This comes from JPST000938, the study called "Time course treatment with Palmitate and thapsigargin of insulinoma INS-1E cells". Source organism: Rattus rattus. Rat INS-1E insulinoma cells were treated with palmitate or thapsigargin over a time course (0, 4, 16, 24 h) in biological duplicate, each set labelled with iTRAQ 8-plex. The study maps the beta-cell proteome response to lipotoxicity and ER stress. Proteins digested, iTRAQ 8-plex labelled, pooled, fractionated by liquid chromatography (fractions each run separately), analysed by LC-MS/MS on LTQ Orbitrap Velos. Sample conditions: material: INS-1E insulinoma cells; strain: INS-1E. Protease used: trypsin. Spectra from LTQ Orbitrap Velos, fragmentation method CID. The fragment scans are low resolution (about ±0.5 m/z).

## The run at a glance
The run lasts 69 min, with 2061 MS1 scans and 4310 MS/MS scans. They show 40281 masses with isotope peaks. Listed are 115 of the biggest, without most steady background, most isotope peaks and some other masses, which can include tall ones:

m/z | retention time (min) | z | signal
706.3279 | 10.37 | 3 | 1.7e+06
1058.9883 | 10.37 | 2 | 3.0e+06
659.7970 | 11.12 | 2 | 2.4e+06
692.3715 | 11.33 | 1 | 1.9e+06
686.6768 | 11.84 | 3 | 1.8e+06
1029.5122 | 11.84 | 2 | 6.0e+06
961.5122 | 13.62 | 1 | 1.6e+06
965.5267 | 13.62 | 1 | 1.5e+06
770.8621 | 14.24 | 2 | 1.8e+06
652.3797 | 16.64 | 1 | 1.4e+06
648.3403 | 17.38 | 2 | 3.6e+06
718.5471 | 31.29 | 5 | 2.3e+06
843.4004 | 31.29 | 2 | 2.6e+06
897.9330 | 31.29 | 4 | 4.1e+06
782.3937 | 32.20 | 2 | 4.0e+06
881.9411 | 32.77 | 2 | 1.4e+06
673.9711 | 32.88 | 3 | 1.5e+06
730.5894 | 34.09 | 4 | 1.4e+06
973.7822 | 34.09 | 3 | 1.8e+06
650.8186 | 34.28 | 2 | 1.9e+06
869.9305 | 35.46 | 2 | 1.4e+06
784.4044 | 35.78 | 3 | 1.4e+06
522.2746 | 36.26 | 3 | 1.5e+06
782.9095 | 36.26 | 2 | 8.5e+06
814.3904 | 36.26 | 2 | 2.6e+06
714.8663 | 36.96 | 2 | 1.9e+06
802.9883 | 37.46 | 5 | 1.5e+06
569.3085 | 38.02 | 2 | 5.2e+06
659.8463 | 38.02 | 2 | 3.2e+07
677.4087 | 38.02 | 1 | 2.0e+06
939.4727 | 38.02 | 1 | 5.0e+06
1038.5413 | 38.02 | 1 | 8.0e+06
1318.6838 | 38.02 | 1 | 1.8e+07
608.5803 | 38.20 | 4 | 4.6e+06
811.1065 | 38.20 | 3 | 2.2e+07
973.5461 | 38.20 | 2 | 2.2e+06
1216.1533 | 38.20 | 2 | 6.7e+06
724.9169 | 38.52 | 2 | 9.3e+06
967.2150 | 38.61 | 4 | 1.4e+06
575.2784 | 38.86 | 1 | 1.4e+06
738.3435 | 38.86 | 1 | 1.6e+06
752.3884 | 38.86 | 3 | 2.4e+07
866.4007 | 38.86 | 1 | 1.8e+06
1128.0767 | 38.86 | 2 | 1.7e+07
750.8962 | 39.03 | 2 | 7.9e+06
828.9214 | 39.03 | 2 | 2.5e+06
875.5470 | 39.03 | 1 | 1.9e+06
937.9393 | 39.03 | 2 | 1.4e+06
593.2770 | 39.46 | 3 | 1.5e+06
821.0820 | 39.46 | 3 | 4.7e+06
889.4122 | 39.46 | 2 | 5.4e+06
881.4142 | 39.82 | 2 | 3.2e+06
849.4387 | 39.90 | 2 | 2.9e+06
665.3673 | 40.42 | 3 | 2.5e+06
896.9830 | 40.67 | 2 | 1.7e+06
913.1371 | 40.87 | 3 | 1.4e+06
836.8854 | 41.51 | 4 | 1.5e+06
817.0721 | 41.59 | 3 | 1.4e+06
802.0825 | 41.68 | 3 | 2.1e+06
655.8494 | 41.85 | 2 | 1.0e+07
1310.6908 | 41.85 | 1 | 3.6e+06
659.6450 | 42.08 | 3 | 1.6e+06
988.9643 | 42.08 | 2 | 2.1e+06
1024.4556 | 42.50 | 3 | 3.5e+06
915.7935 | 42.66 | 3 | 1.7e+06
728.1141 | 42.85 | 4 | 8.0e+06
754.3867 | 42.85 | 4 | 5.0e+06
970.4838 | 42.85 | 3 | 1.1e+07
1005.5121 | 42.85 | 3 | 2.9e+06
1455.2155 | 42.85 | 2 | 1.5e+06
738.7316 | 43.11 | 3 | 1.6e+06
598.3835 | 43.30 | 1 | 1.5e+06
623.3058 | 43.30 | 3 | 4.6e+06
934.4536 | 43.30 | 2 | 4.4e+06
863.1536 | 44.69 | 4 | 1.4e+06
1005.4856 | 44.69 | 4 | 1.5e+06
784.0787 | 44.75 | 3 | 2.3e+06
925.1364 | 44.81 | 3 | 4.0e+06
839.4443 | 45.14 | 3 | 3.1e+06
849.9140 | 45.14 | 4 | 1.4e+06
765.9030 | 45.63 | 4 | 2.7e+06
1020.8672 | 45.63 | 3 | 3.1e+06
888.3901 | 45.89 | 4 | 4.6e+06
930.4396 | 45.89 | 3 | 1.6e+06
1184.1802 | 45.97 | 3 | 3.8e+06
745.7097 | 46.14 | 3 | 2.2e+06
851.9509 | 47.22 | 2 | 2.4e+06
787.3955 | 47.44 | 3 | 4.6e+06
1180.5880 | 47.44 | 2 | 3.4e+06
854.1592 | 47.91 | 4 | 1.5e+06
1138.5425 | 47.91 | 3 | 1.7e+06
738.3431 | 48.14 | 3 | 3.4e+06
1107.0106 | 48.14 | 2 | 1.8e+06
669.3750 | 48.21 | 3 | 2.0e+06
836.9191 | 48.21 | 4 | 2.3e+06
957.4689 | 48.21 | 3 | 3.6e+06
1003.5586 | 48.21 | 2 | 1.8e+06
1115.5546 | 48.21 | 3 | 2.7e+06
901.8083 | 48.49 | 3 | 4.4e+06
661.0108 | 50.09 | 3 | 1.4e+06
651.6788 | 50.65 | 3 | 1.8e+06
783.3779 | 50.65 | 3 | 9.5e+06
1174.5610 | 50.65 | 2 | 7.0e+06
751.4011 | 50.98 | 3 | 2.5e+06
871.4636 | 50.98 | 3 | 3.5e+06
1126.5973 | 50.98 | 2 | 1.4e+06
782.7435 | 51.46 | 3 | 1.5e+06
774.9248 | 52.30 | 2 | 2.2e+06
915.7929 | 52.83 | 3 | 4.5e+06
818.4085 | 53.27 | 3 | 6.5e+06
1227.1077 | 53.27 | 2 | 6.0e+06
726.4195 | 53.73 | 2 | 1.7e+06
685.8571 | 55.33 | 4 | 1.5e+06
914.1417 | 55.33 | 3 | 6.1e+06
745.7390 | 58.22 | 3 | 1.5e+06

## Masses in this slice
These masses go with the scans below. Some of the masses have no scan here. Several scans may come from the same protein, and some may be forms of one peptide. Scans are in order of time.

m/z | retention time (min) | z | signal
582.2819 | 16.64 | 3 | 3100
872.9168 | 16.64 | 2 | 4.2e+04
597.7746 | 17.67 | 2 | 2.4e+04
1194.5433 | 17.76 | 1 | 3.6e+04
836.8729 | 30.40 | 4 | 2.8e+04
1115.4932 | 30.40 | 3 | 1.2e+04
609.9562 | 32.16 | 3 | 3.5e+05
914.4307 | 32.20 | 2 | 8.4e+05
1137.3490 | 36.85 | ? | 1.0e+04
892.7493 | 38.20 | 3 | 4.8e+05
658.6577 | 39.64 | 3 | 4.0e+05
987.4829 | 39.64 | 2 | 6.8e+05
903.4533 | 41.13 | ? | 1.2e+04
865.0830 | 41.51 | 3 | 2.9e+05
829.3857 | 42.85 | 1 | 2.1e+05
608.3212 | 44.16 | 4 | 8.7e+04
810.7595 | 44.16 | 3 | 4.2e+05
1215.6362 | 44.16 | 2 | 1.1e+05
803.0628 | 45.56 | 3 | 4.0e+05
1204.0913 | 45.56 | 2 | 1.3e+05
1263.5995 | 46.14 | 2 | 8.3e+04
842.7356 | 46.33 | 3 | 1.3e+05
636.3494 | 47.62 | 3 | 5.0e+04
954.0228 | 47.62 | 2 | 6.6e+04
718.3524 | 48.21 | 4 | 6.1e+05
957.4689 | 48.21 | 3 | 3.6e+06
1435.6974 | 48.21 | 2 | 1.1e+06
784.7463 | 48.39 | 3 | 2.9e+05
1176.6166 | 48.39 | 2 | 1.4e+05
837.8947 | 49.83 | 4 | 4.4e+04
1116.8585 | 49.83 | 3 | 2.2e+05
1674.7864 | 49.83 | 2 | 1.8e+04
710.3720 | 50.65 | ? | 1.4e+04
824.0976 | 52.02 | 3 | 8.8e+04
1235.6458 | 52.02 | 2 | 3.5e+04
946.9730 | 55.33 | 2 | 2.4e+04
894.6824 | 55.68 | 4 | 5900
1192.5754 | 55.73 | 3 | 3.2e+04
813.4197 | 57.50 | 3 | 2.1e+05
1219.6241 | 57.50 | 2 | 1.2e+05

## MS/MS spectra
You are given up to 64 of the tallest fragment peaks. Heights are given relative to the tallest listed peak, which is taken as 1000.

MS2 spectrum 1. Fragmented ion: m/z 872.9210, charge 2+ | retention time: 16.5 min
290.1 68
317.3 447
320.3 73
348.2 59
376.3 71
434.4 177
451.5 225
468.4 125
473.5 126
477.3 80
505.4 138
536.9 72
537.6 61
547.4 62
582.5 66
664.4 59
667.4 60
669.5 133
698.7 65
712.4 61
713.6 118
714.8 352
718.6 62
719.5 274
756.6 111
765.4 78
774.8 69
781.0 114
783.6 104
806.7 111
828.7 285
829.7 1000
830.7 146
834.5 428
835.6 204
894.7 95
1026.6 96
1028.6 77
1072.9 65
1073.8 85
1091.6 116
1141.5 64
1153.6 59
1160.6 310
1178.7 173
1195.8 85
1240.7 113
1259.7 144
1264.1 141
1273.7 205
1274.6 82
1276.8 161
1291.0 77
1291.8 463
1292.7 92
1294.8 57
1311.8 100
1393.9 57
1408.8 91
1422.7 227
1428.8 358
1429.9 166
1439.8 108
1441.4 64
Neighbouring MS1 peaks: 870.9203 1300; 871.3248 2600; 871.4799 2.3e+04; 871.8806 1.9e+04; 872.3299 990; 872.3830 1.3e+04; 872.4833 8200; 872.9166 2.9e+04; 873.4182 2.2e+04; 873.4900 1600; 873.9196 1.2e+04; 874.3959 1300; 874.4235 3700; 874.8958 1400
Possible peptides:
1. [+304.2054]-EAVDDQESLHPSN, probability 99%
Protein: Secretogranin-1 (Chgb, O35314, Rattus norvegicus)
Peak assignments:
- y3, 317.3
- b1, 434.4
- a2, 477.3
- b2, 505.4
- b10(2+), 714.8
- b4, 719.5
- y7-18, 765.4
- b5, 834.5
- b5 iso1, 835.6
- y9, 1026.6
- b7, 1091.6
- y10, 1141.5
- b8-18, 1160.6
- b8, 1178.7
- y11, 1240.7
- b9-18, 1273.7
- b9-18 iso1, 1274.6
- b9, 1291.8
- b9 iso1, 1292.7
- y12-17, 1294.8
- y12, 1311.8
- b10, 1428.8
- b10 iso1, 1429.9

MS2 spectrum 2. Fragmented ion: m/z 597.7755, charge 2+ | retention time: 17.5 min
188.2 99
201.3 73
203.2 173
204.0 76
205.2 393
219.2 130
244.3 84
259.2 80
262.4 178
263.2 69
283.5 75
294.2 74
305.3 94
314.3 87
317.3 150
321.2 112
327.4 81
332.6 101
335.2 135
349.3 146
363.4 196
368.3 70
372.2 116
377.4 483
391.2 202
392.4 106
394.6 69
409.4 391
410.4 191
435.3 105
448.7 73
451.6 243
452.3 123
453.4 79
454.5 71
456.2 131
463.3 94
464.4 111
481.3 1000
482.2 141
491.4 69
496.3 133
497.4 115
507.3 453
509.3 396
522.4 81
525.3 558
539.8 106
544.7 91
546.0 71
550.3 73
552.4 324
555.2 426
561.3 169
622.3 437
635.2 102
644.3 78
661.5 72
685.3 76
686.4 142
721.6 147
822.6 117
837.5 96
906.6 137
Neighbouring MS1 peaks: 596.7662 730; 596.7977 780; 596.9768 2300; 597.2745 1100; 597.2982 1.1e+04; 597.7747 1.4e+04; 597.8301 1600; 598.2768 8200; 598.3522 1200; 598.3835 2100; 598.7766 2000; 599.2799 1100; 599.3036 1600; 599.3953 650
Possible peptides:
1. [+42.0106]-SNETVIC[+57.0215]SSR, probability 99%
Protein: Vasodilator-stimulated phosphoprotein (Vasp, F7EWC1, Rattus norvegicus)
Peak assignments:
- b2, 244.3
- y2, 262.4
- y3, 349.3
- b4-18, 456.2
- y4-18, 491.4
- y4, 509.3
- y5, 622.3
- b6, 686.4
- y6, 721.6
- y7, 822.6

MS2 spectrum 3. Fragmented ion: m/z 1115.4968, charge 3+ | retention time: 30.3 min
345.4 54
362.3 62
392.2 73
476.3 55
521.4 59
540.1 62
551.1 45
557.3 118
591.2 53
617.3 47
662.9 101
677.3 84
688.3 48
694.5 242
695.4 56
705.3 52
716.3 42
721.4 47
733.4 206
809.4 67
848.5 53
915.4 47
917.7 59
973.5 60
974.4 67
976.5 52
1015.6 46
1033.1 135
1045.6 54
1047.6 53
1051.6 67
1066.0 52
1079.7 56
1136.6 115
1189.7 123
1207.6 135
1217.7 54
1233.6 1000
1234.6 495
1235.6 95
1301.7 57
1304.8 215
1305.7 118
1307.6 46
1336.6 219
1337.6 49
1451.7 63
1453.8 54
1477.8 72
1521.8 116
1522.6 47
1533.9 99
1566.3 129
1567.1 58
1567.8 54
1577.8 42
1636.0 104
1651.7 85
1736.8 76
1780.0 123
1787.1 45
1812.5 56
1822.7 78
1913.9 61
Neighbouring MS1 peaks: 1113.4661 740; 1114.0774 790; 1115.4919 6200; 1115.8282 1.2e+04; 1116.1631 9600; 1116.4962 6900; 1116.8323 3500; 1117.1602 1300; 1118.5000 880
Possible peptides:
1. [+304.2054]-SGAAAAENAC[+57.0215]EDDSC[+57.0215]VQAPPTEDHPDVAR, probability 99%
Protein: Consortin, connexin sorting protein (Cnst, A0A8I5ZKG8, Rattus norvegicus)
Peak assignments:
- y3, 345.4
- b1, 392.2
- y5, 557.3
- y11(2+), 617.3
- y6-17, 677.3
- y6, 694.5
- y6 iso1, 695.4
- b6, 733.4
- y7, 809.4
- b8, 976.5
- b9, 1047.6
- y10, 1136.6
- b10-18, 1189.7
- b10, 1207.6
- y11, 1233.6
- y11 iso1, 1234.6
- y12, 1304.8
- y12 iso1, 1305.7
- b11, 1336.6
- b11 iso1, 1337.6
- b12, 1451.7

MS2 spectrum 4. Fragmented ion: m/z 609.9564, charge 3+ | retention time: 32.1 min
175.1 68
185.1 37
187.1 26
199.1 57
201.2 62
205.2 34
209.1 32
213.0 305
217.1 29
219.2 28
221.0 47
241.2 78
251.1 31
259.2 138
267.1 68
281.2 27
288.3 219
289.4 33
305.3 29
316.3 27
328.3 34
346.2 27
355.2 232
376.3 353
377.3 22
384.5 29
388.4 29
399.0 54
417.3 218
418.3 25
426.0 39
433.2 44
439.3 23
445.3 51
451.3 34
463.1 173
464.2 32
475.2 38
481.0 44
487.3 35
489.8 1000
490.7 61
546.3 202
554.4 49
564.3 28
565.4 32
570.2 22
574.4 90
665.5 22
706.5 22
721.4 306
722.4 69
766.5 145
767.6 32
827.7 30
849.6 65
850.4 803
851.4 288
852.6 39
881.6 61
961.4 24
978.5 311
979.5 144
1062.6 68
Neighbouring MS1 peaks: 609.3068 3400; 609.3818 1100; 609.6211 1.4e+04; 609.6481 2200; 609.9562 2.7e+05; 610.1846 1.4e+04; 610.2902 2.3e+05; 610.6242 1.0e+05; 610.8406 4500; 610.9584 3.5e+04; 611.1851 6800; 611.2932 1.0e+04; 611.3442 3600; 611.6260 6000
Possible peptides:
1. [+304.2054]-ASEEEPDYGEELR, probability 99%
Protein: Secretogranin-1 (Chgb, O35314, Rattus norvegicus)
Peak assignments:
- y1, 175.1
- y3(2+), 209.1
- y2, 288.3
- b1, 376.3
- b1 iso1, 377.3
- y3, 417.3
- y3 iso1, 418.3
- b2-18, 445.3
- b2, 463.1
- b2 iso1, 464.2
- y8(2+), 489.8
- y4, 546.3
- y9(2+), 554.4
- a3, 564.3
- b3-18, 574.4
- b4, 721.4
- b4 iso1, 722.4
- y6, 766.5
- y6 iso1, 767.6
- b5, 850.4
- b5 iso1, 851.4
- y8, 978.5
- y8 iso1, 979.5
- b7, 1062.6

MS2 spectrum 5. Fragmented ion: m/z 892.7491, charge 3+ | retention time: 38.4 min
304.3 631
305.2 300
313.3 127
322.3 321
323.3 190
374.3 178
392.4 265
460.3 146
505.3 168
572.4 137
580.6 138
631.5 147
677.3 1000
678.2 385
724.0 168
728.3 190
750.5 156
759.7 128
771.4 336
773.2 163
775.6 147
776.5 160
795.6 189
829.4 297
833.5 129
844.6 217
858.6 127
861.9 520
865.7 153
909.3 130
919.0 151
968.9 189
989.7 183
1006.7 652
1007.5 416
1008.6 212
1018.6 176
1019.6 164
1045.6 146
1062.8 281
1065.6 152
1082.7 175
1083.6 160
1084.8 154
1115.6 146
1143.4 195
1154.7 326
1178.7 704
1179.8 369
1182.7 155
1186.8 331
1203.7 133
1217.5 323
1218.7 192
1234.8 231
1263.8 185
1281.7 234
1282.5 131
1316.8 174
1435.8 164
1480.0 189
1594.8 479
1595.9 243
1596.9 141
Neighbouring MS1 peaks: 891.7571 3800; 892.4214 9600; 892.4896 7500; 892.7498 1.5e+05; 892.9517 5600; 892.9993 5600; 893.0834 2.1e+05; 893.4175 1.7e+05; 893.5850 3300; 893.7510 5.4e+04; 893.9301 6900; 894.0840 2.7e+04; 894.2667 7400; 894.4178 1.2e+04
Possible peptides:
1. [+304.2054]-SLGDVDDGDTVTDFM[+15.9949]AQERER, probability 99%
Protein: Ribosome-releasing factor 2, mitochondrial (Gfm2, Q5BJP6, Rattus norvegicus)
Peak assignments:
- y2, 304.3
- b1, 392.4
- y3, 460.3
- b2, 505.3
- y4-17, 572.4
- b10-18(2+), 631.5
- b4, 677.3
- b4 iso1, 678.2
- b5, 776.5
- b7, 1006.7
- b7 iso1, 1007.5
- b8-18, 1045.6
- y8-17, 1065.6
- y8, 1082.7
- y20(2+), 1143.4
- b9, 1178.7
- b9 iso1, 1179.8
- b13, 1594.8
- b13 iso1, 1595.9

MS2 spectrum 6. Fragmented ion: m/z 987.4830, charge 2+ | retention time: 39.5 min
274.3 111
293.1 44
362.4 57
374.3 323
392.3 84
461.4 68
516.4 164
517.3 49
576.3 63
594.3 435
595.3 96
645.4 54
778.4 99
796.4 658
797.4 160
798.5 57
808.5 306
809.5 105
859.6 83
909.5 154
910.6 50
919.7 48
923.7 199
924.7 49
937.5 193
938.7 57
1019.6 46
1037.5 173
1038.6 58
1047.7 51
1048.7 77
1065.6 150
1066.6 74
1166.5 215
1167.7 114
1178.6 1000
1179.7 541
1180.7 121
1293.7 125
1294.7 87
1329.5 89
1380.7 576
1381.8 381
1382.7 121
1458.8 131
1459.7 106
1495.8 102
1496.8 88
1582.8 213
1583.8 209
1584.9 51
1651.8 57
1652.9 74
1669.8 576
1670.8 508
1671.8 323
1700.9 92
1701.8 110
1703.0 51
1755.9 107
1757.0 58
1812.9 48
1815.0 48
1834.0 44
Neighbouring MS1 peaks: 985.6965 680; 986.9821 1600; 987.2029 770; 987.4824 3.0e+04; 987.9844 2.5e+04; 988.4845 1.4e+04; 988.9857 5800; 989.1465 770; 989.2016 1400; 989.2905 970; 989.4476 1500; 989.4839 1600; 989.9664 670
Possible peptides:
1. [+304.2054]-SSDSDLQEYELEVR, probability 99%
Protein: Fibronectin type III domain containing 3B (Fndc3b, A0ABK0LL52, Rattus norvegicus)
Peak assignments:
- y2, 274.3
- b1, 392.3
- b2-18, 461.4
- y4, 516.4
- y4 iso1, 517.3
- b3-18, 576.3
- b3, 594.3
- b3 iso1, 595.3
- y5, 645.4
- b5-18, 778.4
- b5, 796.4
- b5 iso1, 797.4
- y6, 808.5
- y6 iso1, 809.5
- b6, 909.5
- b6 iso1, 910.6
- y7, 937.5
- y7 iso1, 938.7
- b7-18, 1019.6
- b7, 1037.5
- b7 iso1, 1038.6
- y8-17, 1048.7
- y8, 1065.6
- y8 iso1, 1066.6
- b8, 1166.5
- b8 iso1, 1167.7
- y9, 1178.6
- y9 iso1, 1179.7
- y10, 1293.7
- y10 iso1, 1294.7
- y11, 1380.7
- y11 iso1, 1381.8
- b10, 1458.8
- b10 iso1, 1459.7
- y12, 1495.8
- y12 iso1, 1496.8
- y13, 1582.8
- y13 iso1, 1583.8
- b12, 1700.9
- b12 iso1, 1701.8

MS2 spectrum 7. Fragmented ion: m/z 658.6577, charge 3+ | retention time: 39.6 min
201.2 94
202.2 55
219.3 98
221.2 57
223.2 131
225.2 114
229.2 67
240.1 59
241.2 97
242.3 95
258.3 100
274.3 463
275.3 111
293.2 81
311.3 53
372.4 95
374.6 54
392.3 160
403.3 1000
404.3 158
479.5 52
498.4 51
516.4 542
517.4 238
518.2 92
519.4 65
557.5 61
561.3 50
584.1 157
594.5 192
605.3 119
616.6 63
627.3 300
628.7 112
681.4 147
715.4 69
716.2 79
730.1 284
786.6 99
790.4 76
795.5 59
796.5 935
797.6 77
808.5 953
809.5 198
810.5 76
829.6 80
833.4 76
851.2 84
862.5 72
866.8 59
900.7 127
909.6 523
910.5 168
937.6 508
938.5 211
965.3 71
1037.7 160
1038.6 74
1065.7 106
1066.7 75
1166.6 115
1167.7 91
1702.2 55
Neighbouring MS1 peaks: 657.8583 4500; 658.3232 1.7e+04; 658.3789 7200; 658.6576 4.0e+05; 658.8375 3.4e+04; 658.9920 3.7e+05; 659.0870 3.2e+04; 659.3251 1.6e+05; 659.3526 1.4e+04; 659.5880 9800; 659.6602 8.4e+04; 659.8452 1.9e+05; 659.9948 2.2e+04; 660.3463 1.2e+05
Same neutral mass as scan 6, at another charge and at about the same time. Recurring here: that scan's b6, b7, b8, y2, y4, y6, y7 and y8.
Possible peptides:
1. [+304.2054]-SSDSDLQEYELEVR, probability 99%
Protein: Fibronectin type III domain containing 3B (Fndc3b, A0ABK0LL52, Rattus norvegicus)
Peak assignments:
- y2, 274.3
- b1, 392.3
- y3, 403.3
- y3 iso1, 404.3
- b2, 479.5
- y4-18, 498.4
- y4, 516.4
- y4 iso1, 517.4
- b8(2+), 584.1
- b3, 594.5
- b4, 681.4
- b10(2+), 730.1
- b11(2+), 786.6
- b5, 796.5
- b5 iso1, 797.6
- y6, 808.5
- y6 iso1, 809.5
- b12(2+), 851.2
- b13(2+), 900.7
- b6, 909.6
- b6 iso1, 910.5
- y7, 937.6
- y7 iso1, 938.5
- b7, 1037.7
- b7 iso1, 1038.6
- y8, 1065.7
- y8 iso1, 1066.7
- b8, 1166.6
- b8 iso1, 1167.7

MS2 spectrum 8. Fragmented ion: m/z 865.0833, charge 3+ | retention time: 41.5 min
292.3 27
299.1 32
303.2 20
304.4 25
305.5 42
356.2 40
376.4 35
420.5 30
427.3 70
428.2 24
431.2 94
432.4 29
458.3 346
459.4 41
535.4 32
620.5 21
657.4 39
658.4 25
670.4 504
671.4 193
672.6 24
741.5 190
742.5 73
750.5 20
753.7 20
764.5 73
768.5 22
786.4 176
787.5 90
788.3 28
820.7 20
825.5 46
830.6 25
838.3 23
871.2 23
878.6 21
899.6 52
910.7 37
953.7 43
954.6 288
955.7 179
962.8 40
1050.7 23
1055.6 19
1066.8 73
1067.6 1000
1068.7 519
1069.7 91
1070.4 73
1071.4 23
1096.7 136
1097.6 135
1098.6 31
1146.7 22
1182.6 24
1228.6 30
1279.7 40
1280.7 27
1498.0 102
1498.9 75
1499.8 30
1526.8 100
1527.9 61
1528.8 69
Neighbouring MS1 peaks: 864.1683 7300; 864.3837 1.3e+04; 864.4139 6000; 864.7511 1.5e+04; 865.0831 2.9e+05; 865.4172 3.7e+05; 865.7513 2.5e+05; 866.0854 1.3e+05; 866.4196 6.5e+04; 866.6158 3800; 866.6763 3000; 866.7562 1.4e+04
Possible peptides:
1. [+304.2054]-ATGYQELPDW[+31.9898]PEEAPDPSVR, probability 40%
2. anything else, probability 60%
Protein: AP-3 complex subunit beta (Ap3b2, A0ABK0LE23, Rattus norvegicus), if the peptide is right
Peak assignments:
- b1, 376.4
- y4, 458.3
- y6, 670.4
- y6 iso1, 671.4
- y7, 741.5
- y7 iso1, 742.5
- y14(2+), 820.7
- b5, 825.5
- b14-18(2+), 953.7
- b6, 954.6
- b6 iso1, 955.7
- b7, 1067.6
- y10, 1096.7
- b8-18, 1146.7
- b9, 1279.7
- b9 iso1, 1280.7
- b10, 1498.0
- b10 iso1, 1498.9
- y13, 1526.8
- y13 iso1, 1527.9

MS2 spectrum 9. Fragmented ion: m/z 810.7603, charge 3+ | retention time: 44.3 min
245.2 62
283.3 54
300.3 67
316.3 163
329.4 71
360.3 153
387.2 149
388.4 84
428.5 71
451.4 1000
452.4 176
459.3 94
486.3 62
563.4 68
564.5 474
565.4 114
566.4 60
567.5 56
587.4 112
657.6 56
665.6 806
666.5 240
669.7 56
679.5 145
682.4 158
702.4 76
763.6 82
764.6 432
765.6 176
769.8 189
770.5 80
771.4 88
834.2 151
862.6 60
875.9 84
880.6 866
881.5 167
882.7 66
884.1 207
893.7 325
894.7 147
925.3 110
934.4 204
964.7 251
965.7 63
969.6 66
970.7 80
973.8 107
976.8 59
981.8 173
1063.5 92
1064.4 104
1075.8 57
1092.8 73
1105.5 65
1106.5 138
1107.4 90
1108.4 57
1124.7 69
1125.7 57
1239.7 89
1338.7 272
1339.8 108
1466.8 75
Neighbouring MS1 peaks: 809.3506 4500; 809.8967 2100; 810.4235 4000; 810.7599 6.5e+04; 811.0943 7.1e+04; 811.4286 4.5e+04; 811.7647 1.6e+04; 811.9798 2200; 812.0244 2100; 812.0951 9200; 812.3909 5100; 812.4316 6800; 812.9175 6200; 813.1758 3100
Possible peptides:
1. [+304.2054]-M[+15.9949]DDPTPFDVQAEVTLK[+304.2054], probability 99%
Protein: Carbonyl reductase [NADPH] 3 (Cbr3, B2GV72, Rattus norvegicus)
Peak assignments:
- y1, 451.4
- y2, 564.5
- y2 iso1, 565.4
- y3, 665.6
- y3 iso1, 666.5
- b3, 682.4
- y4, 764.6
- y4 iso1, 765.6
- b11(2+), 769.8
- b12(2+), 834.2
- b5-18, 862.6
- b5, 880.6
- b5 iso1, 881.5
- y5, 893.7
- y5 iso1, 894.7
- b14-18(2+), 925.3
- b14(2+), 934.4
- y6, 964.7
- y6 iso1, 965.7
- b15-18(2+) or y15-17(2+), 981.8
- y7-17, 1075.8
- y7, 1092.8
- b7, 1124.7
- b7 iso1, 1125.7
- b8, 1239.7
- b9, 1338.7
- b9 iso1, 1339.8
- b10, 1466.8

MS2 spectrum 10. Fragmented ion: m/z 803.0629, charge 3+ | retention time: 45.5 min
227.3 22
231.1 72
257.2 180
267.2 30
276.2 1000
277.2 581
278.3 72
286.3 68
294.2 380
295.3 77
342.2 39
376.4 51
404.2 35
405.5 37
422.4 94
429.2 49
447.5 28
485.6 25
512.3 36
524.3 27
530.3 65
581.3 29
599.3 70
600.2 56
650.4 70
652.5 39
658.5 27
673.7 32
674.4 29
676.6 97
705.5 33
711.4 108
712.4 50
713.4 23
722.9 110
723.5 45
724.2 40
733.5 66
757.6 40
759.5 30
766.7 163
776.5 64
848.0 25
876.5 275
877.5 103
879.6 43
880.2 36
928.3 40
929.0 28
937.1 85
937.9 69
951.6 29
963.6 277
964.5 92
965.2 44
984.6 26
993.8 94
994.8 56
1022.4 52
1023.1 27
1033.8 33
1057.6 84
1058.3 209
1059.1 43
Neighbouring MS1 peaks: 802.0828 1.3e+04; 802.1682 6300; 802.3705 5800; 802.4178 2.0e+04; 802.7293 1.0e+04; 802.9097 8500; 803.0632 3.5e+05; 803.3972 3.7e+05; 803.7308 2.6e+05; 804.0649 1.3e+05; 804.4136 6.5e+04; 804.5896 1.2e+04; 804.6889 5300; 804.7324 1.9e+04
Possible peptides:
1. [+304.2054]-GLTM[+15.9949]LDHEQVSPEDLGAQF, probability 99%
Protein: SUMO-activating enzyme subunit 1 (Sae1, Q6AXQ0, Rattus norvegicus)
Peak assignments:
- y2-18, 276.2
- y2, 294.2
- y4, 422.4
- y6, 650.4
- b4-18, 705.5
- b10(2+), 722.9
- b4, 723.5
- b11(2+), 766.7
- y8, 876.5
- y8 iso1, 877.5
- b13(2+), 879.6
- b14(2+), 937.1
- b6, 951.6
- y9, 963.6
- y9 iso1, 964.5
- b15(2+), 993.8
- b17(2+), 1057.6

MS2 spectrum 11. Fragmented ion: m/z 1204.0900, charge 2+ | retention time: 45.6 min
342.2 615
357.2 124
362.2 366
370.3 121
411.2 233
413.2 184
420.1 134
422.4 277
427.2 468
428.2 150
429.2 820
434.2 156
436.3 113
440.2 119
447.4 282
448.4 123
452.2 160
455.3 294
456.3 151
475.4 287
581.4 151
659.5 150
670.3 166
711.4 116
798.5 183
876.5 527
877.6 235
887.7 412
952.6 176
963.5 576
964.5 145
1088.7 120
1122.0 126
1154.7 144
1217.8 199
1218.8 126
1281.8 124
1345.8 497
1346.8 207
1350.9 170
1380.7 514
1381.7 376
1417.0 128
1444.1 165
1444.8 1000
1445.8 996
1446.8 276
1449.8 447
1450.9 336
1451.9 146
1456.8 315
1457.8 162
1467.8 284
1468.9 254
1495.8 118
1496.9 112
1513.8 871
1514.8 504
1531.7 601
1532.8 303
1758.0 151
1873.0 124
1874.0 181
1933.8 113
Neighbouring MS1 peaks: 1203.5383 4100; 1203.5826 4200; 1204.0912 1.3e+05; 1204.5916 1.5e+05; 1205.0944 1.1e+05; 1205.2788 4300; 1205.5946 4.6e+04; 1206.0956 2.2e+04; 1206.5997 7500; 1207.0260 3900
The same neutral mass as scan 10, at another charge and at about the same time. The peaks in common include that scan's y4, y8 and y9.
Possible peptides:
1. [+304.2054]-GLTM[+15.9949]LDHEQVSPEDLGAQF, probability 98%
Protein: SUMO-activating enzyme subunit 1 (Sae1, Q6AXQ0, Rattus norvegicus)
Peak assignments:
- b1, 362.2
- y4, 422.4
- a2, 447.4
- b2, 475.4
- y8, 876.5
- y8 iso1, 877.6
- y9, 963.5
- y9 iso1, 964.5
- b7, 1088.7
- b8, 1217.8
- b8 iso1, 1218.8
- b9, 1345.8
- b9 iso1, 1346.8
- b10, 1444.8
- b10 iso1, 1445.8
- y13, 1456.8
- y13 iso1, 1457.8
- b11-18, 1513.8
- b11-18 iso1, 1514.8
- b11, 1531.7
- b11 iso1, 1532.8
- b13, 1758.0
- b14, 1873.0

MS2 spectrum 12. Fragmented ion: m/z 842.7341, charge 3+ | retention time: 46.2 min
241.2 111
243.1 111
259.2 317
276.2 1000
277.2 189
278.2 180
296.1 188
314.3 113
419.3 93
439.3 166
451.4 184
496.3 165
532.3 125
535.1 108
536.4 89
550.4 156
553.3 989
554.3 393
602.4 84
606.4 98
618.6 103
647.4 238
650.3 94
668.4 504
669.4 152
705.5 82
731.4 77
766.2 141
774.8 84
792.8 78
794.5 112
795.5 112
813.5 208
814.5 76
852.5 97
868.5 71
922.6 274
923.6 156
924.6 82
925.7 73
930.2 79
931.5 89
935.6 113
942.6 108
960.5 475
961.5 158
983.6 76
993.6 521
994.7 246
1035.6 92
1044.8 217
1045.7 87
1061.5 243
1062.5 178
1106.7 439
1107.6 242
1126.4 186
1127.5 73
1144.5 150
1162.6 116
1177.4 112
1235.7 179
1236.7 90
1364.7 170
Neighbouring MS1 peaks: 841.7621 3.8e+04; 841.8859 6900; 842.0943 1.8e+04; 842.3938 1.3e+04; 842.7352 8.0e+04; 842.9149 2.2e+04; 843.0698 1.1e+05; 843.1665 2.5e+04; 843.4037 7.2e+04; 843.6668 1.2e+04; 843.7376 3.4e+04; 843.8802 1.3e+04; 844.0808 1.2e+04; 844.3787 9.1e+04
Possible peptides:
1. [+304.2054]-NLDFQALEETTEYDGGYTR, probability 99%
Protein: Ubiquitin-protein ligase E3A (Ube3a, A0ABK0L068, Rattus norvegicus)
Peak assignments:
- y2-17, 259.2
- y2, 276.2
- b1, 419.3
- y3, 439.3
- y4, 496.3
- b2, 532.3
- y5, 553.3
- y5 iso1, 554.3
- b3, 647.4
- y6, 668.4
- y6 iso1, 669.4
- b4, 794.5
- b5, 922.6
- b5 iso1, 923.6
- b13(2+), 930.2
- y16-18(2+), 931.5
- y8, 960.5
- y8 iso1, 961.5
- b6, 993.6
- b6 iso1, 994.7
- b16-18(2+), 1035.6
- b16(2+), 1044.8
- y9, 1061.5
- y9 iso1, 1062.5
- b7, 1106.7
- b7 iso1, 1107.6
- b17(2+), 1126.4
- y10-18, 1144.5
- y10, 1162.6
- b8, 1235.7
- b8 iso1, 1236.7
- b9, 1364.7

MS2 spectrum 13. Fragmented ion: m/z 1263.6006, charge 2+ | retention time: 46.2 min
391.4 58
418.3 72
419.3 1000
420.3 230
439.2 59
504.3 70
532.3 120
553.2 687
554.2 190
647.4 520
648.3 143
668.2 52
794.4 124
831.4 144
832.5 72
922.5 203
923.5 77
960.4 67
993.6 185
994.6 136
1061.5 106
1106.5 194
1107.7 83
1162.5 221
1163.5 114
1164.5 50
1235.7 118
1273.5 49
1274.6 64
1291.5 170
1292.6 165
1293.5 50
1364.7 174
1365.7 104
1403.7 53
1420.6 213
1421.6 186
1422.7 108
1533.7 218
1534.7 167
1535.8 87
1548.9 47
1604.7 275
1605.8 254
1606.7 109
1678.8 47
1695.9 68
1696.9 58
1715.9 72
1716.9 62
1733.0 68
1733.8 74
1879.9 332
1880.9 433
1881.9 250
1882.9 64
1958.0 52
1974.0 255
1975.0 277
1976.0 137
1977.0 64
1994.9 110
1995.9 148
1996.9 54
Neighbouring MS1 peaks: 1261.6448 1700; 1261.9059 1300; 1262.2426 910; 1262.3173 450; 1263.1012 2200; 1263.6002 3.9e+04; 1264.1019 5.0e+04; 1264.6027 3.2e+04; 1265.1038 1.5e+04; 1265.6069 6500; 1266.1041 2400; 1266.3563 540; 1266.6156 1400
Same neutral mass as scan 12, at another charge and at about the same time. The peaks in common include that scan's b8, b9, y3, y5, y6, y8, y9 and y10.
Possible peptides:
1. [+304.2054]-NLDFQALEETTEYDGGYTR, probability 99%
Protein: Ubiquitin-protein ligase E3A (Ube3a, A0ABK0L068, Rattus norvegicus)
Peak assignments:
- a1, 391.4
- b1, 419.3
- b1 iso1, 420.3
- y3, 439.2
- a2, 504.3
- b2, 532.3
- y5, 553.2
- y5 iso1, 554.2
- b3, 647.4
- b3 iso1, 648.3
- y6, 668.2
- b4, 794.4
- y7, 831.4
- y7 iso1, 832.5
- b5, 922.5
- b5 iso1, 923.5
- y8, 960.4
- b6, 993.6
- b6 iso1, 994.6
- y9, 1061.5
- b7, 1106.5
- b7 iso1, 1107.7
- y10, 1162.5
- y10 iso1, 1163.5
- b8, 1235.7
- y11-18, 1273.5
- y11-17, 1274.6
- y11, 1291.5
- y11 iso1, 1292.6
- b9, 1364.7
- b9 iso1, 1365.7
- y12-17, 1403.7
- y12, 1420.6
- y12 iso1, 1421.6
- y13, 1533.7
- y13 iso1, 1534.7
- b11-18, 1548.9
- y14, 1604.7
- y14 iso1, 1605.8
- b12-17, 1678.8
- b12, 1695.9
- b12 iso1, 1696.9
- y15-17, 1715.9
- y15-17 iso1, 1716.9
- y15, 1733.0
- y15 iso1, 1733.8
- y16, 1879.9
- y16 iso1, 1880.9
- b14, 1974.0
- b14 iso1, 1975.0
- y17, 1994.9
- y17 iso1, 1995.9

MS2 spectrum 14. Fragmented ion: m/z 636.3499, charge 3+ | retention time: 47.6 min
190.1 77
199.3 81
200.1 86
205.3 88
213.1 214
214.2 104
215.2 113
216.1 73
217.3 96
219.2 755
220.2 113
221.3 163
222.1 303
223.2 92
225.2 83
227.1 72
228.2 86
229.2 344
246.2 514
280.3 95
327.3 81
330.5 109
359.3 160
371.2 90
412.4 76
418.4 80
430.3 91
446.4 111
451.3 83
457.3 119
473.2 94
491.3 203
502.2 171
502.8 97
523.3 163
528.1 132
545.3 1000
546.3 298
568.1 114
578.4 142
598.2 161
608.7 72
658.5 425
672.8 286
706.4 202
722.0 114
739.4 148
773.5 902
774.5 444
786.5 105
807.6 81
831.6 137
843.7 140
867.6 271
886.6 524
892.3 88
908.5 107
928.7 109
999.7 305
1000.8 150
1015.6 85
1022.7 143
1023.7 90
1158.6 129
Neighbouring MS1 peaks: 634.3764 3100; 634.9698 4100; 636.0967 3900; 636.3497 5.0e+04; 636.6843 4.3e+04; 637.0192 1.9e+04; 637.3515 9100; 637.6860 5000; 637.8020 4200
Possible peptides:
1. [+304.2054]-DASQTTLLDLDALAR, probability 99%
Protein: Ubiquitin carboxyl-terminal hydrolase 34 (Usp34, A0A8I5ZVK3, Rattus norvegicus)
Peak assignments:
- y2-18, 228.2
- y2-17, 229.2
- y2, 246.2
- y3, 359.3
- y4-18, 412.4
- y4, 430.3
- b2, 491.3
- y5, 545.3
- y5 iso1, 546.3
- b8(2+), 568.1
- b3, 578.4
- y6, 658.5
- b4, 706.4
- b11(2+), 739.4
- y7, 773.5
- y7 iso1, 774.5
- b5, 807.6
- b13(2+), 831.6
- y8, 886.6
- b6, 908.5
- y9, 999.7
- y9 iso1, 1000.8

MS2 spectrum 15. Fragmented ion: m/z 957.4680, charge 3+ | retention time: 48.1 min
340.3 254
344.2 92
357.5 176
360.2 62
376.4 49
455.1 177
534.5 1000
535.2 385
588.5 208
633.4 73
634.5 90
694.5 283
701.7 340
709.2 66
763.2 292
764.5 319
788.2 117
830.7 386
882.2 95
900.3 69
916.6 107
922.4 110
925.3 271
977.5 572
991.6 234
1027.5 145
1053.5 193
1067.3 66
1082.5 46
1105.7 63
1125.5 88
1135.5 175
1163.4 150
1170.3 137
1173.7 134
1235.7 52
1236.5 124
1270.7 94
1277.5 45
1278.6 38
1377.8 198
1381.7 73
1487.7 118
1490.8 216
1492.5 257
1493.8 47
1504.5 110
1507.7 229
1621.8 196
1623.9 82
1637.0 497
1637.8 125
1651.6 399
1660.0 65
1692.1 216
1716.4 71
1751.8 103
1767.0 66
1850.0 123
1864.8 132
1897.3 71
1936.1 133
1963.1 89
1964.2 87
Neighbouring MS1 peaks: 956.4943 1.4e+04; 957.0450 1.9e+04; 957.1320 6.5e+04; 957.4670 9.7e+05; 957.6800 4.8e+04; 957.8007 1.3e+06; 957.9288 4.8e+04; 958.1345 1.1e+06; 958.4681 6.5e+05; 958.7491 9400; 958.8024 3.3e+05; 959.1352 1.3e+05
Possible peptides:
1. [+304.2054]-ALVLELC[+57.0215]C[+57.0215]NDESGEDVEVPYVR, probability 90%
Protein: Ubiquitin-like modifier-activating enzyme 1 (Uba1, Q5U300, Rattus norvegicus)
Peak assignments:
- b1, 376.4
- y4, 534.5
- b3, 588.5
- y5, 633.4
- b4, 701.7
- b5, 830.7
- y9, 1105.7
- a8, 1235.7
- b9, 1377.8
- y13, 1493.8
- b11, 1621.8

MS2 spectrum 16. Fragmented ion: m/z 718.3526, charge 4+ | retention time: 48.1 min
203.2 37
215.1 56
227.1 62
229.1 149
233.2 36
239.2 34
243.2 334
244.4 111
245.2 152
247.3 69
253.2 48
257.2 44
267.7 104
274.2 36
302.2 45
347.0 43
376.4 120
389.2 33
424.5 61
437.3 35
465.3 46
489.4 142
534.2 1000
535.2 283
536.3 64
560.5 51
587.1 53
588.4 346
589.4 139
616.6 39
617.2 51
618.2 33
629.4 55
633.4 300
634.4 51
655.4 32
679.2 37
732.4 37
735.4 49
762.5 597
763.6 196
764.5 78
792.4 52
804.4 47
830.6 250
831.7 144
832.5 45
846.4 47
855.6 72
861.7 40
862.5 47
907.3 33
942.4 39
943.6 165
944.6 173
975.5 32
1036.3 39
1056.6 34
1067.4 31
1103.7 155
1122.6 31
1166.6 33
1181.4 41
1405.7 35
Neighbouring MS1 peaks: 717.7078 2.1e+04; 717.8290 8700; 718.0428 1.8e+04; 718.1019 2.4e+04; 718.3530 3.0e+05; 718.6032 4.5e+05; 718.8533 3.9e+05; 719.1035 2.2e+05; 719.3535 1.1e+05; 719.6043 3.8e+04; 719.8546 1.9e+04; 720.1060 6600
The same neutral mass as scan 15, at another charge and at about the same time. The peaks in common include that scan's b1, b3, b5, y4 and y5.
Possible peptides:
1. [+304.2054]-ALVLELC[+57.0215]C[+57.0215]NDESGEDVEVPYVR, probability 99%
Protein: Ubiquitin-like modifier-activating enzyme 1 (Uba1, Q5U300, Rattus norvegicus)
Peak assignments:
- b2(2+), 245.2
- y2-17, 257.2
- y4(2+), 267.7
- y2, 274.2
- b1, 376.4
- y3, 437.3
- b2, 489.4
- y4, 534.2
- y4 iso1, 535.2
- a3, 560.5
- b3, 588.4
- b3 iso1, 589.4
- y5, 633.4
- y5 iso1, 634.4
- y6, 762.5
- y6 iso1, 763.6
- y14(2+), 804.4
- b5, 830.6
- b5 iso1, 831.7
- y7, 861.7
- b6, 943.6
- b7, 1103.7

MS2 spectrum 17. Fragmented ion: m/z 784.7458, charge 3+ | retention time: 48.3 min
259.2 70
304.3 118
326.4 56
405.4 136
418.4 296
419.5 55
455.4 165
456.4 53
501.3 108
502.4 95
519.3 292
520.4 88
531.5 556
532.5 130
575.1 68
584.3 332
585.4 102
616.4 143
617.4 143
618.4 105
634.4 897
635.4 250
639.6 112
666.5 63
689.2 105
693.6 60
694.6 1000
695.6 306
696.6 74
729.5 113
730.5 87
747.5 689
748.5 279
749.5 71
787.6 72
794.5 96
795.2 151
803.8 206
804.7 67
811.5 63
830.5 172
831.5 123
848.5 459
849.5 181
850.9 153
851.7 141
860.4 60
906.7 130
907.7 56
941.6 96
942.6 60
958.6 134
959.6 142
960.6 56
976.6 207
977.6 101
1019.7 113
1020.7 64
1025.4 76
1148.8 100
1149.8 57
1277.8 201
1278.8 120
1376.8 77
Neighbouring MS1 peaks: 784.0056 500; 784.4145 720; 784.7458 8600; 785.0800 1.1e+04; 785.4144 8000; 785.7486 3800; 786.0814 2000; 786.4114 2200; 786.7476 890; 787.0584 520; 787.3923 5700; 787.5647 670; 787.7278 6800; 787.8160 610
Possible peptides:
1. [+304.2054]-ILYPDLEEVQTLDNTER, probability 99%
Protein: Deoxyuridine 5'-triphosphate nucleotidohydrolase (Dut, P70583, Rattus norvegicus)
Peak assignments:
- y2, 304.3
- y3, 405.4
- b1, 418.4
- b1 iso1, 419.5
- y4-18, 501.3
- y4, 519.3
- y4 iso1, 520.4
- b2, 531.5
- b2 iso1, 532.5
- b7(2+), 575.1
- y5-18, 616.4
- y5, 634.4
- y5 iso1, 635.4
- b8(2+), 639.6
- a3, 666.5
- b9(2+), 689.2
- b3, 694.6
- b3 iso1, 695.6
- y6-18, 729.5
- y6, 747.5
- y6 iso1, 748.5
- b11(2+), 803.8
- y7, 848.5
- y7 iso1, 849.5
- b12(2+), 860.4
- b5, 906.7
- b5 iso1, 907.7
- y8-18, 958.6
- y8, 976.6
- y8 iso1, 977.6
- b6, 1019.7
- b6 iso1, 1020.7
- b15(2+), 1025.4
- b7, 1148.8
- b7 iso1, 1149.8
- b8, 1277.8
- b8 iso1, 1278.8
- b9, 1376.8

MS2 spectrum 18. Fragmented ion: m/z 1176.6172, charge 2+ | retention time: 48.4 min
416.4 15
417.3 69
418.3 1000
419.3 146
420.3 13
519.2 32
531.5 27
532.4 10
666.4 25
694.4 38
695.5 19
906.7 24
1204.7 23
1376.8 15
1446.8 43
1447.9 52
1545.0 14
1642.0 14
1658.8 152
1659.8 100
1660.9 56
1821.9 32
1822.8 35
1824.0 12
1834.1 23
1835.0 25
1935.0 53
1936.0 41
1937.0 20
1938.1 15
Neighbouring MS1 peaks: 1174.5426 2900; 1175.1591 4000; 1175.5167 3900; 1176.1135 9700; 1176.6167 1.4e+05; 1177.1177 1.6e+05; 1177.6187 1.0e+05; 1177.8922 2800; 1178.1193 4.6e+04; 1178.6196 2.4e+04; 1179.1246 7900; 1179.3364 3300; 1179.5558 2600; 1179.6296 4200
The same neutral mass as scan 17, at another charge and at about the same time. Recurring here: scan 17's b1, b2, b3, b5, b9 and y4.
Possible peptides:
1. [+304.2054]-ILYPDLEEVQTLDNTER, probability 90%
Protein: Deoxyuridine 5'-triphosphate nucleotidohydrolase (Dut, P70583, Rattus norvegicus)
Peak assignments:
- b1, 418.3
- b1 iso1, 419.3
- y4, 519.2
- b2, 531.5
- b2 iso1, 532.4
- a3, 666.4
- b3, 694.4
- b3 iso1, 695.5
- b5, 906.7
- y10, 1204.7
- b9, 1376.8
- y12, 1446.8
- y14, 1658.8
- y14 iso1, 1659.8
- y15, 1821.9
- y15 iso1, 1822.8
- b13, 1834.1
- b13 iso1, 1835.0
- y16, 1935.0
- y16 iso1, 1936.0

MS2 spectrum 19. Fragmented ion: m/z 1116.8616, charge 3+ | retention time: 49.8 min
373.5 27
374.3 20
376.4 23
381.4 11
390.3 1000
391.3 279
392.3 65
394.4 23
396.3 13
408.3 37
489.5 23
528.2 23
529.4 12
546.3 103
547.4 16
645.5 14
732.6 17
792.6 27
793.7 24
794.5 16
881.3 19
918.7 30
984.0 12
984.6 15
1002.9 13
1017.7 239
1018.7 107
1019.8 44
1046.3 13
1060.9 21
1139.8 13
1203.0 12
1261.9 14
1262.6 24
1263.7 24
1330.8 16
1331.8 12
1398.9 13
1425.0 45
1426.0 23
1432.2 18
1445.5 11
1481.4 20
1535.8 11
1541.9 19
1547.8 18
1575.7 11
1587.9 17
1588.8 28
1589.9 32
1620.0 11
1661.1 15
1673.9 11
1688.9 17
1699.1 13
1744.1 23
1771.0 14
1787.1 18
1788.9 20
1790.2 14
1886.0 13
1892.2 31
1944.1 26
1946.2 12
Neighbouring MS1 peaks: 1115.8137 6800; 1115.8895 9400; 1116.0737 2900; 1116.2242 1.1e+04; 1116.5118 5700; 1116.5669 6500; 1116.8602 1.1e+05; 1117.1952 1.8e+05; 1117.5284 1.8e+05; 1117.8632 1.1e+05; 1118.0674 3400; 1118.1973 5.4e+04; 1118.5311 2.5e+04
Possible peptides:
1. [+304.2054]-AVAGEADVPFYYASGSEFDEM[+15.9949]FVGVGASR, probability 90%
Protein: ATP-dependent zinc metalloprotease YME1L1 (Yme1l1, Q925S8, Rattus norvegicus)
Peak assignments:
- y4-17, 373.5
- b1, 376.4
- y4, 390.3
- y4 iso1, 391.3
- y5, 489.5
- y6 or b3, 546.3
- y8, 792.6
- b7, 918.7
- b8, 1017.7
- b8 iso1, 1018.7
- b11, 1425.0
- b11 iso1, 1426.0

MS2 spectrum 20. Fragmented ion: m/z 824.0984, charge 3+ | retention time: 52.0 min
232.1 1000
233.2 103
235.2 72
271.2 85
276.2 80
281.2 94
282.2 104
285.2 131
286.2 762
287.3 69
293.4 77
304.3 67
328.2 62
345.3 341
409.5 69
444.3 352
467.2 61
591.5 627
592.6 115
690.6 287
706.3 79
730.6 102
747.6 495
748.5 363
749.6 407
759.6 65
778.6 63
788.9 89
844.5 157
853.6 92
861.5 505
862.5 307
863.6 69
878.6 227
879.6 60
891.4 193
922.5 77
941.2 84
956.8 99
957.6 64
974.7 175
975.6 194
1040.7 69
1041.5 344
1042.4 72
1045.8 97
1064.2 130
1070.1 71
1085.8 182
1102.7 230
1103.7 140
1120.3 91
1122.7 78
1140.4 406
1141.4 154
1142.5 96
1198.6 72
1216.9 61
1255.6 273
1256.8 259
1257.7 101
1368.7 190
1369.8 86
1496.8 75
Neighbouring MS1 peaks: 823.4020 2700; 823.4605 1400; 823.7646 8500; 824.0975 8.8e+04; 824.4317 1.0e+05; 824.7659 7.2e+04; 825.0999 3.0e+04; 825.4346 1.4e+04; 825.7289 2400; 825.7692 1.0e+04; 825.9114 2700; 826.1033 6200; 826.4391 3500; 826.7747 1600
Possible peptides:
1. [+304.2054]-EEADEYVDIGALNGVFVLGR, probability 99%
Protein: ATP-citrate synthase (Acly, P16638, Rattus norvegicus)
Peak assignments:
- y2, 232.1
- y3-17, 328.2
- y3, 345.3
- y4, 444.3
- y5, 591.5
- y5 iso1, 592.6
- y6, 690.6
- y7-17, 730.6
- y7, 747.6
- y8-17, 844.5
- b13-18(2+), 853.6
- y8 or y16(2+), 861.5
- b5, 878.6
- b5 iso1, 879.6
- b14(2+), 891.4
- y9-18, 956.8
- y9, 974.7
- b6, 1041.5
- b6 iso1, 1042.4
- y10, 1045.8
- y11-17, 1085.8
- y11, 1102.7
- y11 iso1, 1103.7
- b18(2+), 1120.3
- b7-18, 1122.7
- b8, 1255.6
- b9, 1368.7
- b9 iso1, 1369.8
- b11, 1496.8

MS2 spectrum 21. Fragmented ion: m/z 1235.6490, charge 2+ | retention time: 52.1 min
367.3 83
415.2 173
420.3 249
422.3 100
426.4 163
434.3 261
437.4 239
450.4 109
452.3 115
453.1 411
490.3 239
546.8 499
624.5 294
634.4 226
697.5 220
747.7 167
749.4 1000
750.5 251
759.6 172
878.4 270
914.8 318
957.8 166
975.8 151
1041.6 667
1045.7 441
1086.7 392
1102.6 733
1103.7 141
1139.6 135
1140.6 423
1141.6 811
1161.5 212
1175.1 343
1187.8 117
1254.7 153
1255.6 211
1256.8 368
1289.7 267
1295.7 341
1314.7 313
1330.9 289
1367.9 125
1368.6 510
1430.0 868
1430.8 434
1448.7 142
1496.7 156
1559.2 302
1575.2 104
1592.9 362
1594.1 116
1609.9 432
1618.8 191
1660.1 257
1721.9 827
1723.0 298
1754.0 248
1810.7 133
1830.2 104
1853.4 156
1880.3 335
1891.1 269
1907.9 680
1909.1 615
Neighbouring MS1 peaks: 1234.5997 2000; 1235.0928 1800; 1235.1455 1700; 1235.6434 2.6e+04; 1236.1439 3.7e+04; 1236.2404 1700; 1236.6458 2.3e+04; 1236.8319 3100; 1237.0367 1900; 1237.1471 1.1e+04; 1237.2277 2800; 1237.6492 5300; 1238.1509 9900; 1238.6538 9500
The same neutral mass as scan 20, in a different charge state and at about the same time. Recurring here: scan 20's b5, b6, b8, b9, b11, y7, y10 and y11.
Possible peptides:
1. [+304.2054]-EEADEYVDIGALNGVFVLGR, probability 90%
Protein: ATP-citrate synthase (Acly, P16638, Rattus norvegicus)
Peak assignments:
- y4-18, 426.4
- b1, 434.3
- b3, 634.4
- y7, 747.7
- b4, 749.4
- b4 iso1, 750.5
- b5, 878.4
- b6, 1041.6
- y10, 1045.7
- y11, 1102.6
- y11 iso1, 1103.7
- b7, 1140.6
- b8, 1255.6
- y13, 1330.9
- b9, 1368.6
- y14, 1430.0
- y14 iso1, 1430.8
- b11, 1496.7
- y15, 1592.9
- b12, 1609.9
- y16, 1721.9
- y16 iso1, 1723.0
- y18-17, 1891.1
- y18, 1907.9
- y18 iso1, 1909.1

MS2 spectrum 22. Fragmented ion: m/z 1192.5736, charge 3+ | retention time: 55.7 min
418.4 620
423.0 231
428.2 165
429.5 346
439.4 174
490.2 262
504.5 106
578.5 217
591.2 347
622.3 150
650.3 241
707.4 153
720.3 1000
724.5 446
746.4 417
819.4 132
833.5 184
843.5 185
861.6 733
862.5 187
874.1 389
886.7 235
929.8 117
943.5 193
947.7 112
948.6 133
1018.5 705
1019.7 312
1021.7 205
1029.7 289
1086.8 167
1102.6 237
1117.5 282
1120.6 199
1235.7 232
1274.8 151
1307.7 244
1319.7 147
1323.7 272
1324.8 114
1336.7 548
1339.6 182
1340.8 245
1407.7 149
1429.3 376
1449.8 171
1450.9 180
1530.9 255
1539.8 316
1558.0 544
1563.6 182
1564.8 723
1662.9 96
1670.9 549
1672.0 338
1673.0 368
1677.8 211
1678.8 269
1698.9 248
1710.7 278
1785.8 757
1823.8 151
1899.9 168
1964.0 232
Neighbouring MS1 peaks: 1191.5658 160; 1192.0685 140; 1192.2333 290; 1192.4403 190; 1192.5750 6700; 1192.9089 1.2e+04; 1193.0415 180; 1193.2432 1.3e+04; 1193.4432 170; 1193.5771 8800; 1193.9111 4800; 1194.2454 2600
Possible peptides:
1. [+304.2054]-IC[+57.0215]PADPAFFSFINNNDLW[+31.9898]VANIETGEER, probability 85%
2. anything else, probability 15%
Protein: dipeptidyl-peptidase IV (Dpp9, A0A8I6GBE0, Rattus norvegicus)
Peak assignments:
- b1, 418.4
- y4, 490.2
- b2, 578.5
- y5, 591.2
- y6, 720.3
- b4, 746.4
- y7, 833.5
- b5-18, 843.5
- b5, 861.6
- b5 iso1, 862.5
- y8, 947.7
- y9, 1018.5
- y9 iso1, 1019.7
- b7, 1029.7
- y10, 1117.5
- b9, 1323.7
- b9 iso1, 1324.8
- b11-18, 1539.8
- b11, 1558.0
- y13, 1563.6
- b12, 1670.9
- b12 iso1, 1672.0
- y14, 1677.8
- y14 iso1, 1678.8

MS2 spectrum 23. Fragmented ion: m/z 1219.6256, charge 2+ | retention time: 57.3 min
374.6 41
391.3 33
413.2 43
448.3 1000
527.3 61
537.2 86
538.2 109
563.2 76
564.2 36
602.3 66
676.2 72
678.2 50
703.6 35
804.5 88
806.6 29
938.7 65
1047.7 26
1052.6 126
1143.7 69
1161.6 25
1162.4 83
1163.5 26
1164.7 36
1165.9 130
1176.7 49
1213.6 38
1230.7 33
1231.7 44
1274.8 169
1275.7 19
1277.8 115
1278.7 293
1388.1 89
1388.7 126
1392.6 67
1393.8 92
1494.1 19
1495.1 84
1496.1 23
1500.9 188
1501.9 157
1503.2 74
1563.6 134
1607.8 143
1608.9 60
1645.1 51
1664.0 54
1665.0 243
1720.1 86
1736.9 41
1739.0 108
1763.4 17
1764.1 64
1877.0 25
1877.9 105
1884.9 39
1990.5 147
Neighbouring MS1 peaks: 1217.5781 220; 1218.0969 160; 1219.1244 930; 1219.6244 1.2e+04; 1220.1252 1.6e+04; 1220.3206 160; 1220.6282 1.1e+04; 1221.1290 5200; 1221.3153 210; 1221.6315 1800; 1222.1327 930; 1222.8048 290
Possible peptides:
1. [+304.2054]-SYFENTDILIYVIDSADR, probability 99%
Protein: ADP-ribosylation factor-like protein 3 (Arl3, P37996, Rattus norvegicus)
Peak assignments:
- y4, 448.3
- a2, 527.3
- b2-18, 537.2
- y5, 563.2
- y5 iso1, 564.2
- y6, 676.2
- y14(2+), 804.5
- y8, 938.7
- b7-18, 1143.7
- b7, 1161.6
- y10, 1164.7
- b8, 1274.8
- b8 iso1, 1275.7
- y11, 1277.8
- b9, 1388.1
- b10, 1500.9
- b10 iso1, 1501.9
- y14, 1607.8
- y14 iso1, 1608.9
- b11, 1664.0
- y15-17, 1720.1
- y15, 1736.9

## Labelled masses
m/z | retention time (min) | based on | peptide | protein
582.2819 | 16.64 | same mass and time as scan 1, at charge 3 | [+304.2054]-EAVDDQESLHPSN | Chgb
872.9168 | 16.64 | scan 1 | [+304.2054]-EAVDDQESLHPSN | Chgb
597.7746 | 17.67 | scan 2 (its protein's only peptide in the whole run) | [+42.0106]-SNETVIC[+57.0215]SSR | Vasp (rests on one peptide)
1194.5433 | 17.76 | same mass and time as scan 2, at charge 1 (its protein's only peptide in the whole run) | [+42.0106]-SNETVIC[+57.0215]SSR | Vasp (rests on one peptide)
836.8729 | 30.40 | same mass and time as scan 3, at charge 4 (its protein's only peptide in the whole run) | [+304.2054]-SGAAAAENAC[+57.0215]EDDSC[+57.0215]VQAPPTEDHPDVAR | Cnst (rests on one peptide)
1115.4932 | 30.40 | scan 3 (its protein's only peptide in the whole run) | [+304.2054]-SGAAAAENAC[+57.0215]EDDSC[+57.0215]VQAPPTEDHPDVAR | Cnst (rests on one peptide)
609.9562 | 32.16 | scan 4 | [+304.2054]-ASEEEPDYGEELR | Chgb
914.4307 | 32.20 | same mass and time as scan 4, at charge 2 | [+304.2054]-ASEEEPDYGEELR | Chgb
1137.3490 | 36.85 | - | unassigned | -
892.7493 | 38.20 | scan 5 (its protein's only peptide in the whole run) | [+304.2054]-SLGDVDDGDTVTDFM[+15.9949]AQERER | Gfm2 (rests on one peptide)
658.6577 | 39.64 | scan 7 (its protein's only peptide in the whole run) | [+304.2054]-SSDSDLQEYELEVR | Fndc3b (rests on one peptide)
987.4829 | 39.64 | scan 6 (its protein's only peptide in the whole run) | [+304.2054]-SSDSDLQEYELEVR | Fndc3b (rests on one peptide)
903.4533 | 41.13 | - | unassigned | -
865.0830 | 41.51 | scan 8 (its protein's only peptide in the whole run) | [+304.2054]-ATGYQELPDW[+31.9898]PEEAPDPSVR (only a guess) | Ap3b2, if the peptide is right (rests on one peptide)
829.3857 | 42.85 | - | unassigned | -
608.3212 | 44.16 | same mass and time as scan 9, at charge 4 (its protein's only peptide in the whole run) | [+304.2054]-M[+15.9949]DDPTPFDVQAEVTLK[+304.2054] | Cbr3 (rests on one peptide)
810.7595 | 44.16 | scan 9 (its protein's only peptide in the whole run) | [+304.2054]-M[+15.9949]DDPTPFDVQAEVTLK[+304.2054] | Cbr3 (rests on one peptide)
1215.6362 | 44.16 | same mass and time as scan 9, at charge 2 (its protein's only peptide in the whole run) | [+304.2054]-M[+15.9949]DDPTPFDVQAEVTLK[+304.2054] | Cbr3 (rests on one peptide)
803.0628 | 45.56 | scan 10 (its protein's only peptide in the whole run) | [+304.2054]-GLTM[+15.9949]LDHEQVSPEDLGAQF | Sae1 (rests on one peptide)
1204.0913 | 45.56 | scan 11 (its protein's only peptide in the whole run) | [+304.2054]-GLTM[+15.9949]LDHEQVSPEDLGAQF | Sae1 (rests on one peptide)
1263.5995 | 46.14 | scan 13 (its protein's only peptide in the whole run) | [+304.2054]-NLDFQALEETTEYDGGYTR | Ube3a (rests on one peptide)
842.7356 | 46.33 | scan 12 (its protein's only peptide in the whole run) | [+304.2054]-NLDFQALEETTEYDGGYTR | Ube3a (rests on one peptide)
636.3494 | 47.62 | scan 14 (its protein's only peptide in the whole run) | [+304.2054]-DASQTTLLDLDALAR | Usp34 (rests on one peptide)
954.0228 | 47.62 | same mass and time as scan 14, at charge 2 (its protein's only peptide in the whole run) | [+304.2054]-DASQTTLLDLDALAR | Usp34 (rests on one peptide)
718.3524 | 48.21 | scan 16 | [+304.2054]-ALVLELC[+57.0215]C[+57.0215]NDESGEDVEVPYVR | Uba1
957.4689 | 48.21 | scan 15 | [+304.2054]-ALVLELC[+57.0215]C[+57.0215]NDESGEDVEVPYVR | Uba1
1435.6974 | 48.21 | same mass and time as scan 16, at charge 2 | [+304.2054]-ALVLELC[+57.0215]C[+57.0215]NDESGEDVEVPYVR | Uba1
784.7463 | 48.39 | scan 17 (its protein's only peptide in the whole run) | [+304.2054]-ILYPDLEEVQTLDNTER | Dut (rests on one peptide)
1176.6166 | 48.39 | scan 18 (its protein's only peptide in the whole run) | [+304.2054]-ILYPDLEEVQTLDNTER | Dut (rests on one peptide)
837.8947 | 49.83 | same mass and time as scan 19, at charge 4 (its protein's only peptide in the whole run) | [+304.2054]-AVAGEADVPFYYASGSEFDEM[+15.9949]FVGVGASR | Yme1l1 (rests on one peptide)
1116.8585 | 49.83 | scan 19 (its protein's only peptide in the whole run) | [+304.2054]-AVAGEADVPFYYASGSEFDEM[+15.9949]FVGVGASR | Yme1l1 (rests on one peptide)
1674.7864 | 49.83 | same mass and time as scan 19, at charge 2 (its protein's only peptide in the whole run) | [+304.2054]-AVAGEADVPFYYASGSEFDEM[+15.9949]FVGVGASR | Yme1l1 (rests on one peptide)
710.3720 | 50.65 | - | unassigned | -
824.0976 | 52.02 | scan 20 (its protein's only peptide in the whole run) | [+304.2054]-EEADEYVDIGALNGVFVLGR | Acly (rests on one peptide)
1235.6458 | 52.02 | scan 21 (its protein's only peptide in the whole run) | [+304.2054]-EEADEYVDIGALNGVFVLGR | Acly (rests on one peptide)
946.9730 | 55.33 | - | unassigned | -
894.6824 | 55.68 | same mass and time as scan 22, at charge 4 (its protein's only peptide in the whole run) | [+304.2054]-IC[+57.0215]PADPAFFSFINNNDLW[+31.9898]VANIETGEER | Dpp9 (rests on one peptide)
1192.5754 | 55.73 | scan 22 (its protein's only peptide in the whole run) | [+304.2054]-IC[+57.0215]PADPAFFSFINNNDLW[+31.9898]VANIETGEER | Dpp9 (rests on one peptide)
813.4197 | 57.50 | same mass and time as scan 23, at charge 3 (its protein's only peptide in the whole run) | [+304.2054]-SYFENTDILIYVIDSADR | Arl3 (rests on one peptide)
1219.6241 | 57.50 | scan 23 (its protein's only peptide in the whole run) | [+304.2054]-SYFENTDILIYVIDSADR | Arl3 (rests on one peptide)

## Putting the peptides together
- Scans 1 and 4: 2 peptides of Secretogranin-1 (Chgb, O35314, Rattus norvegicus). These scans cover residues 131-143 and 332-344 of its 675 residues.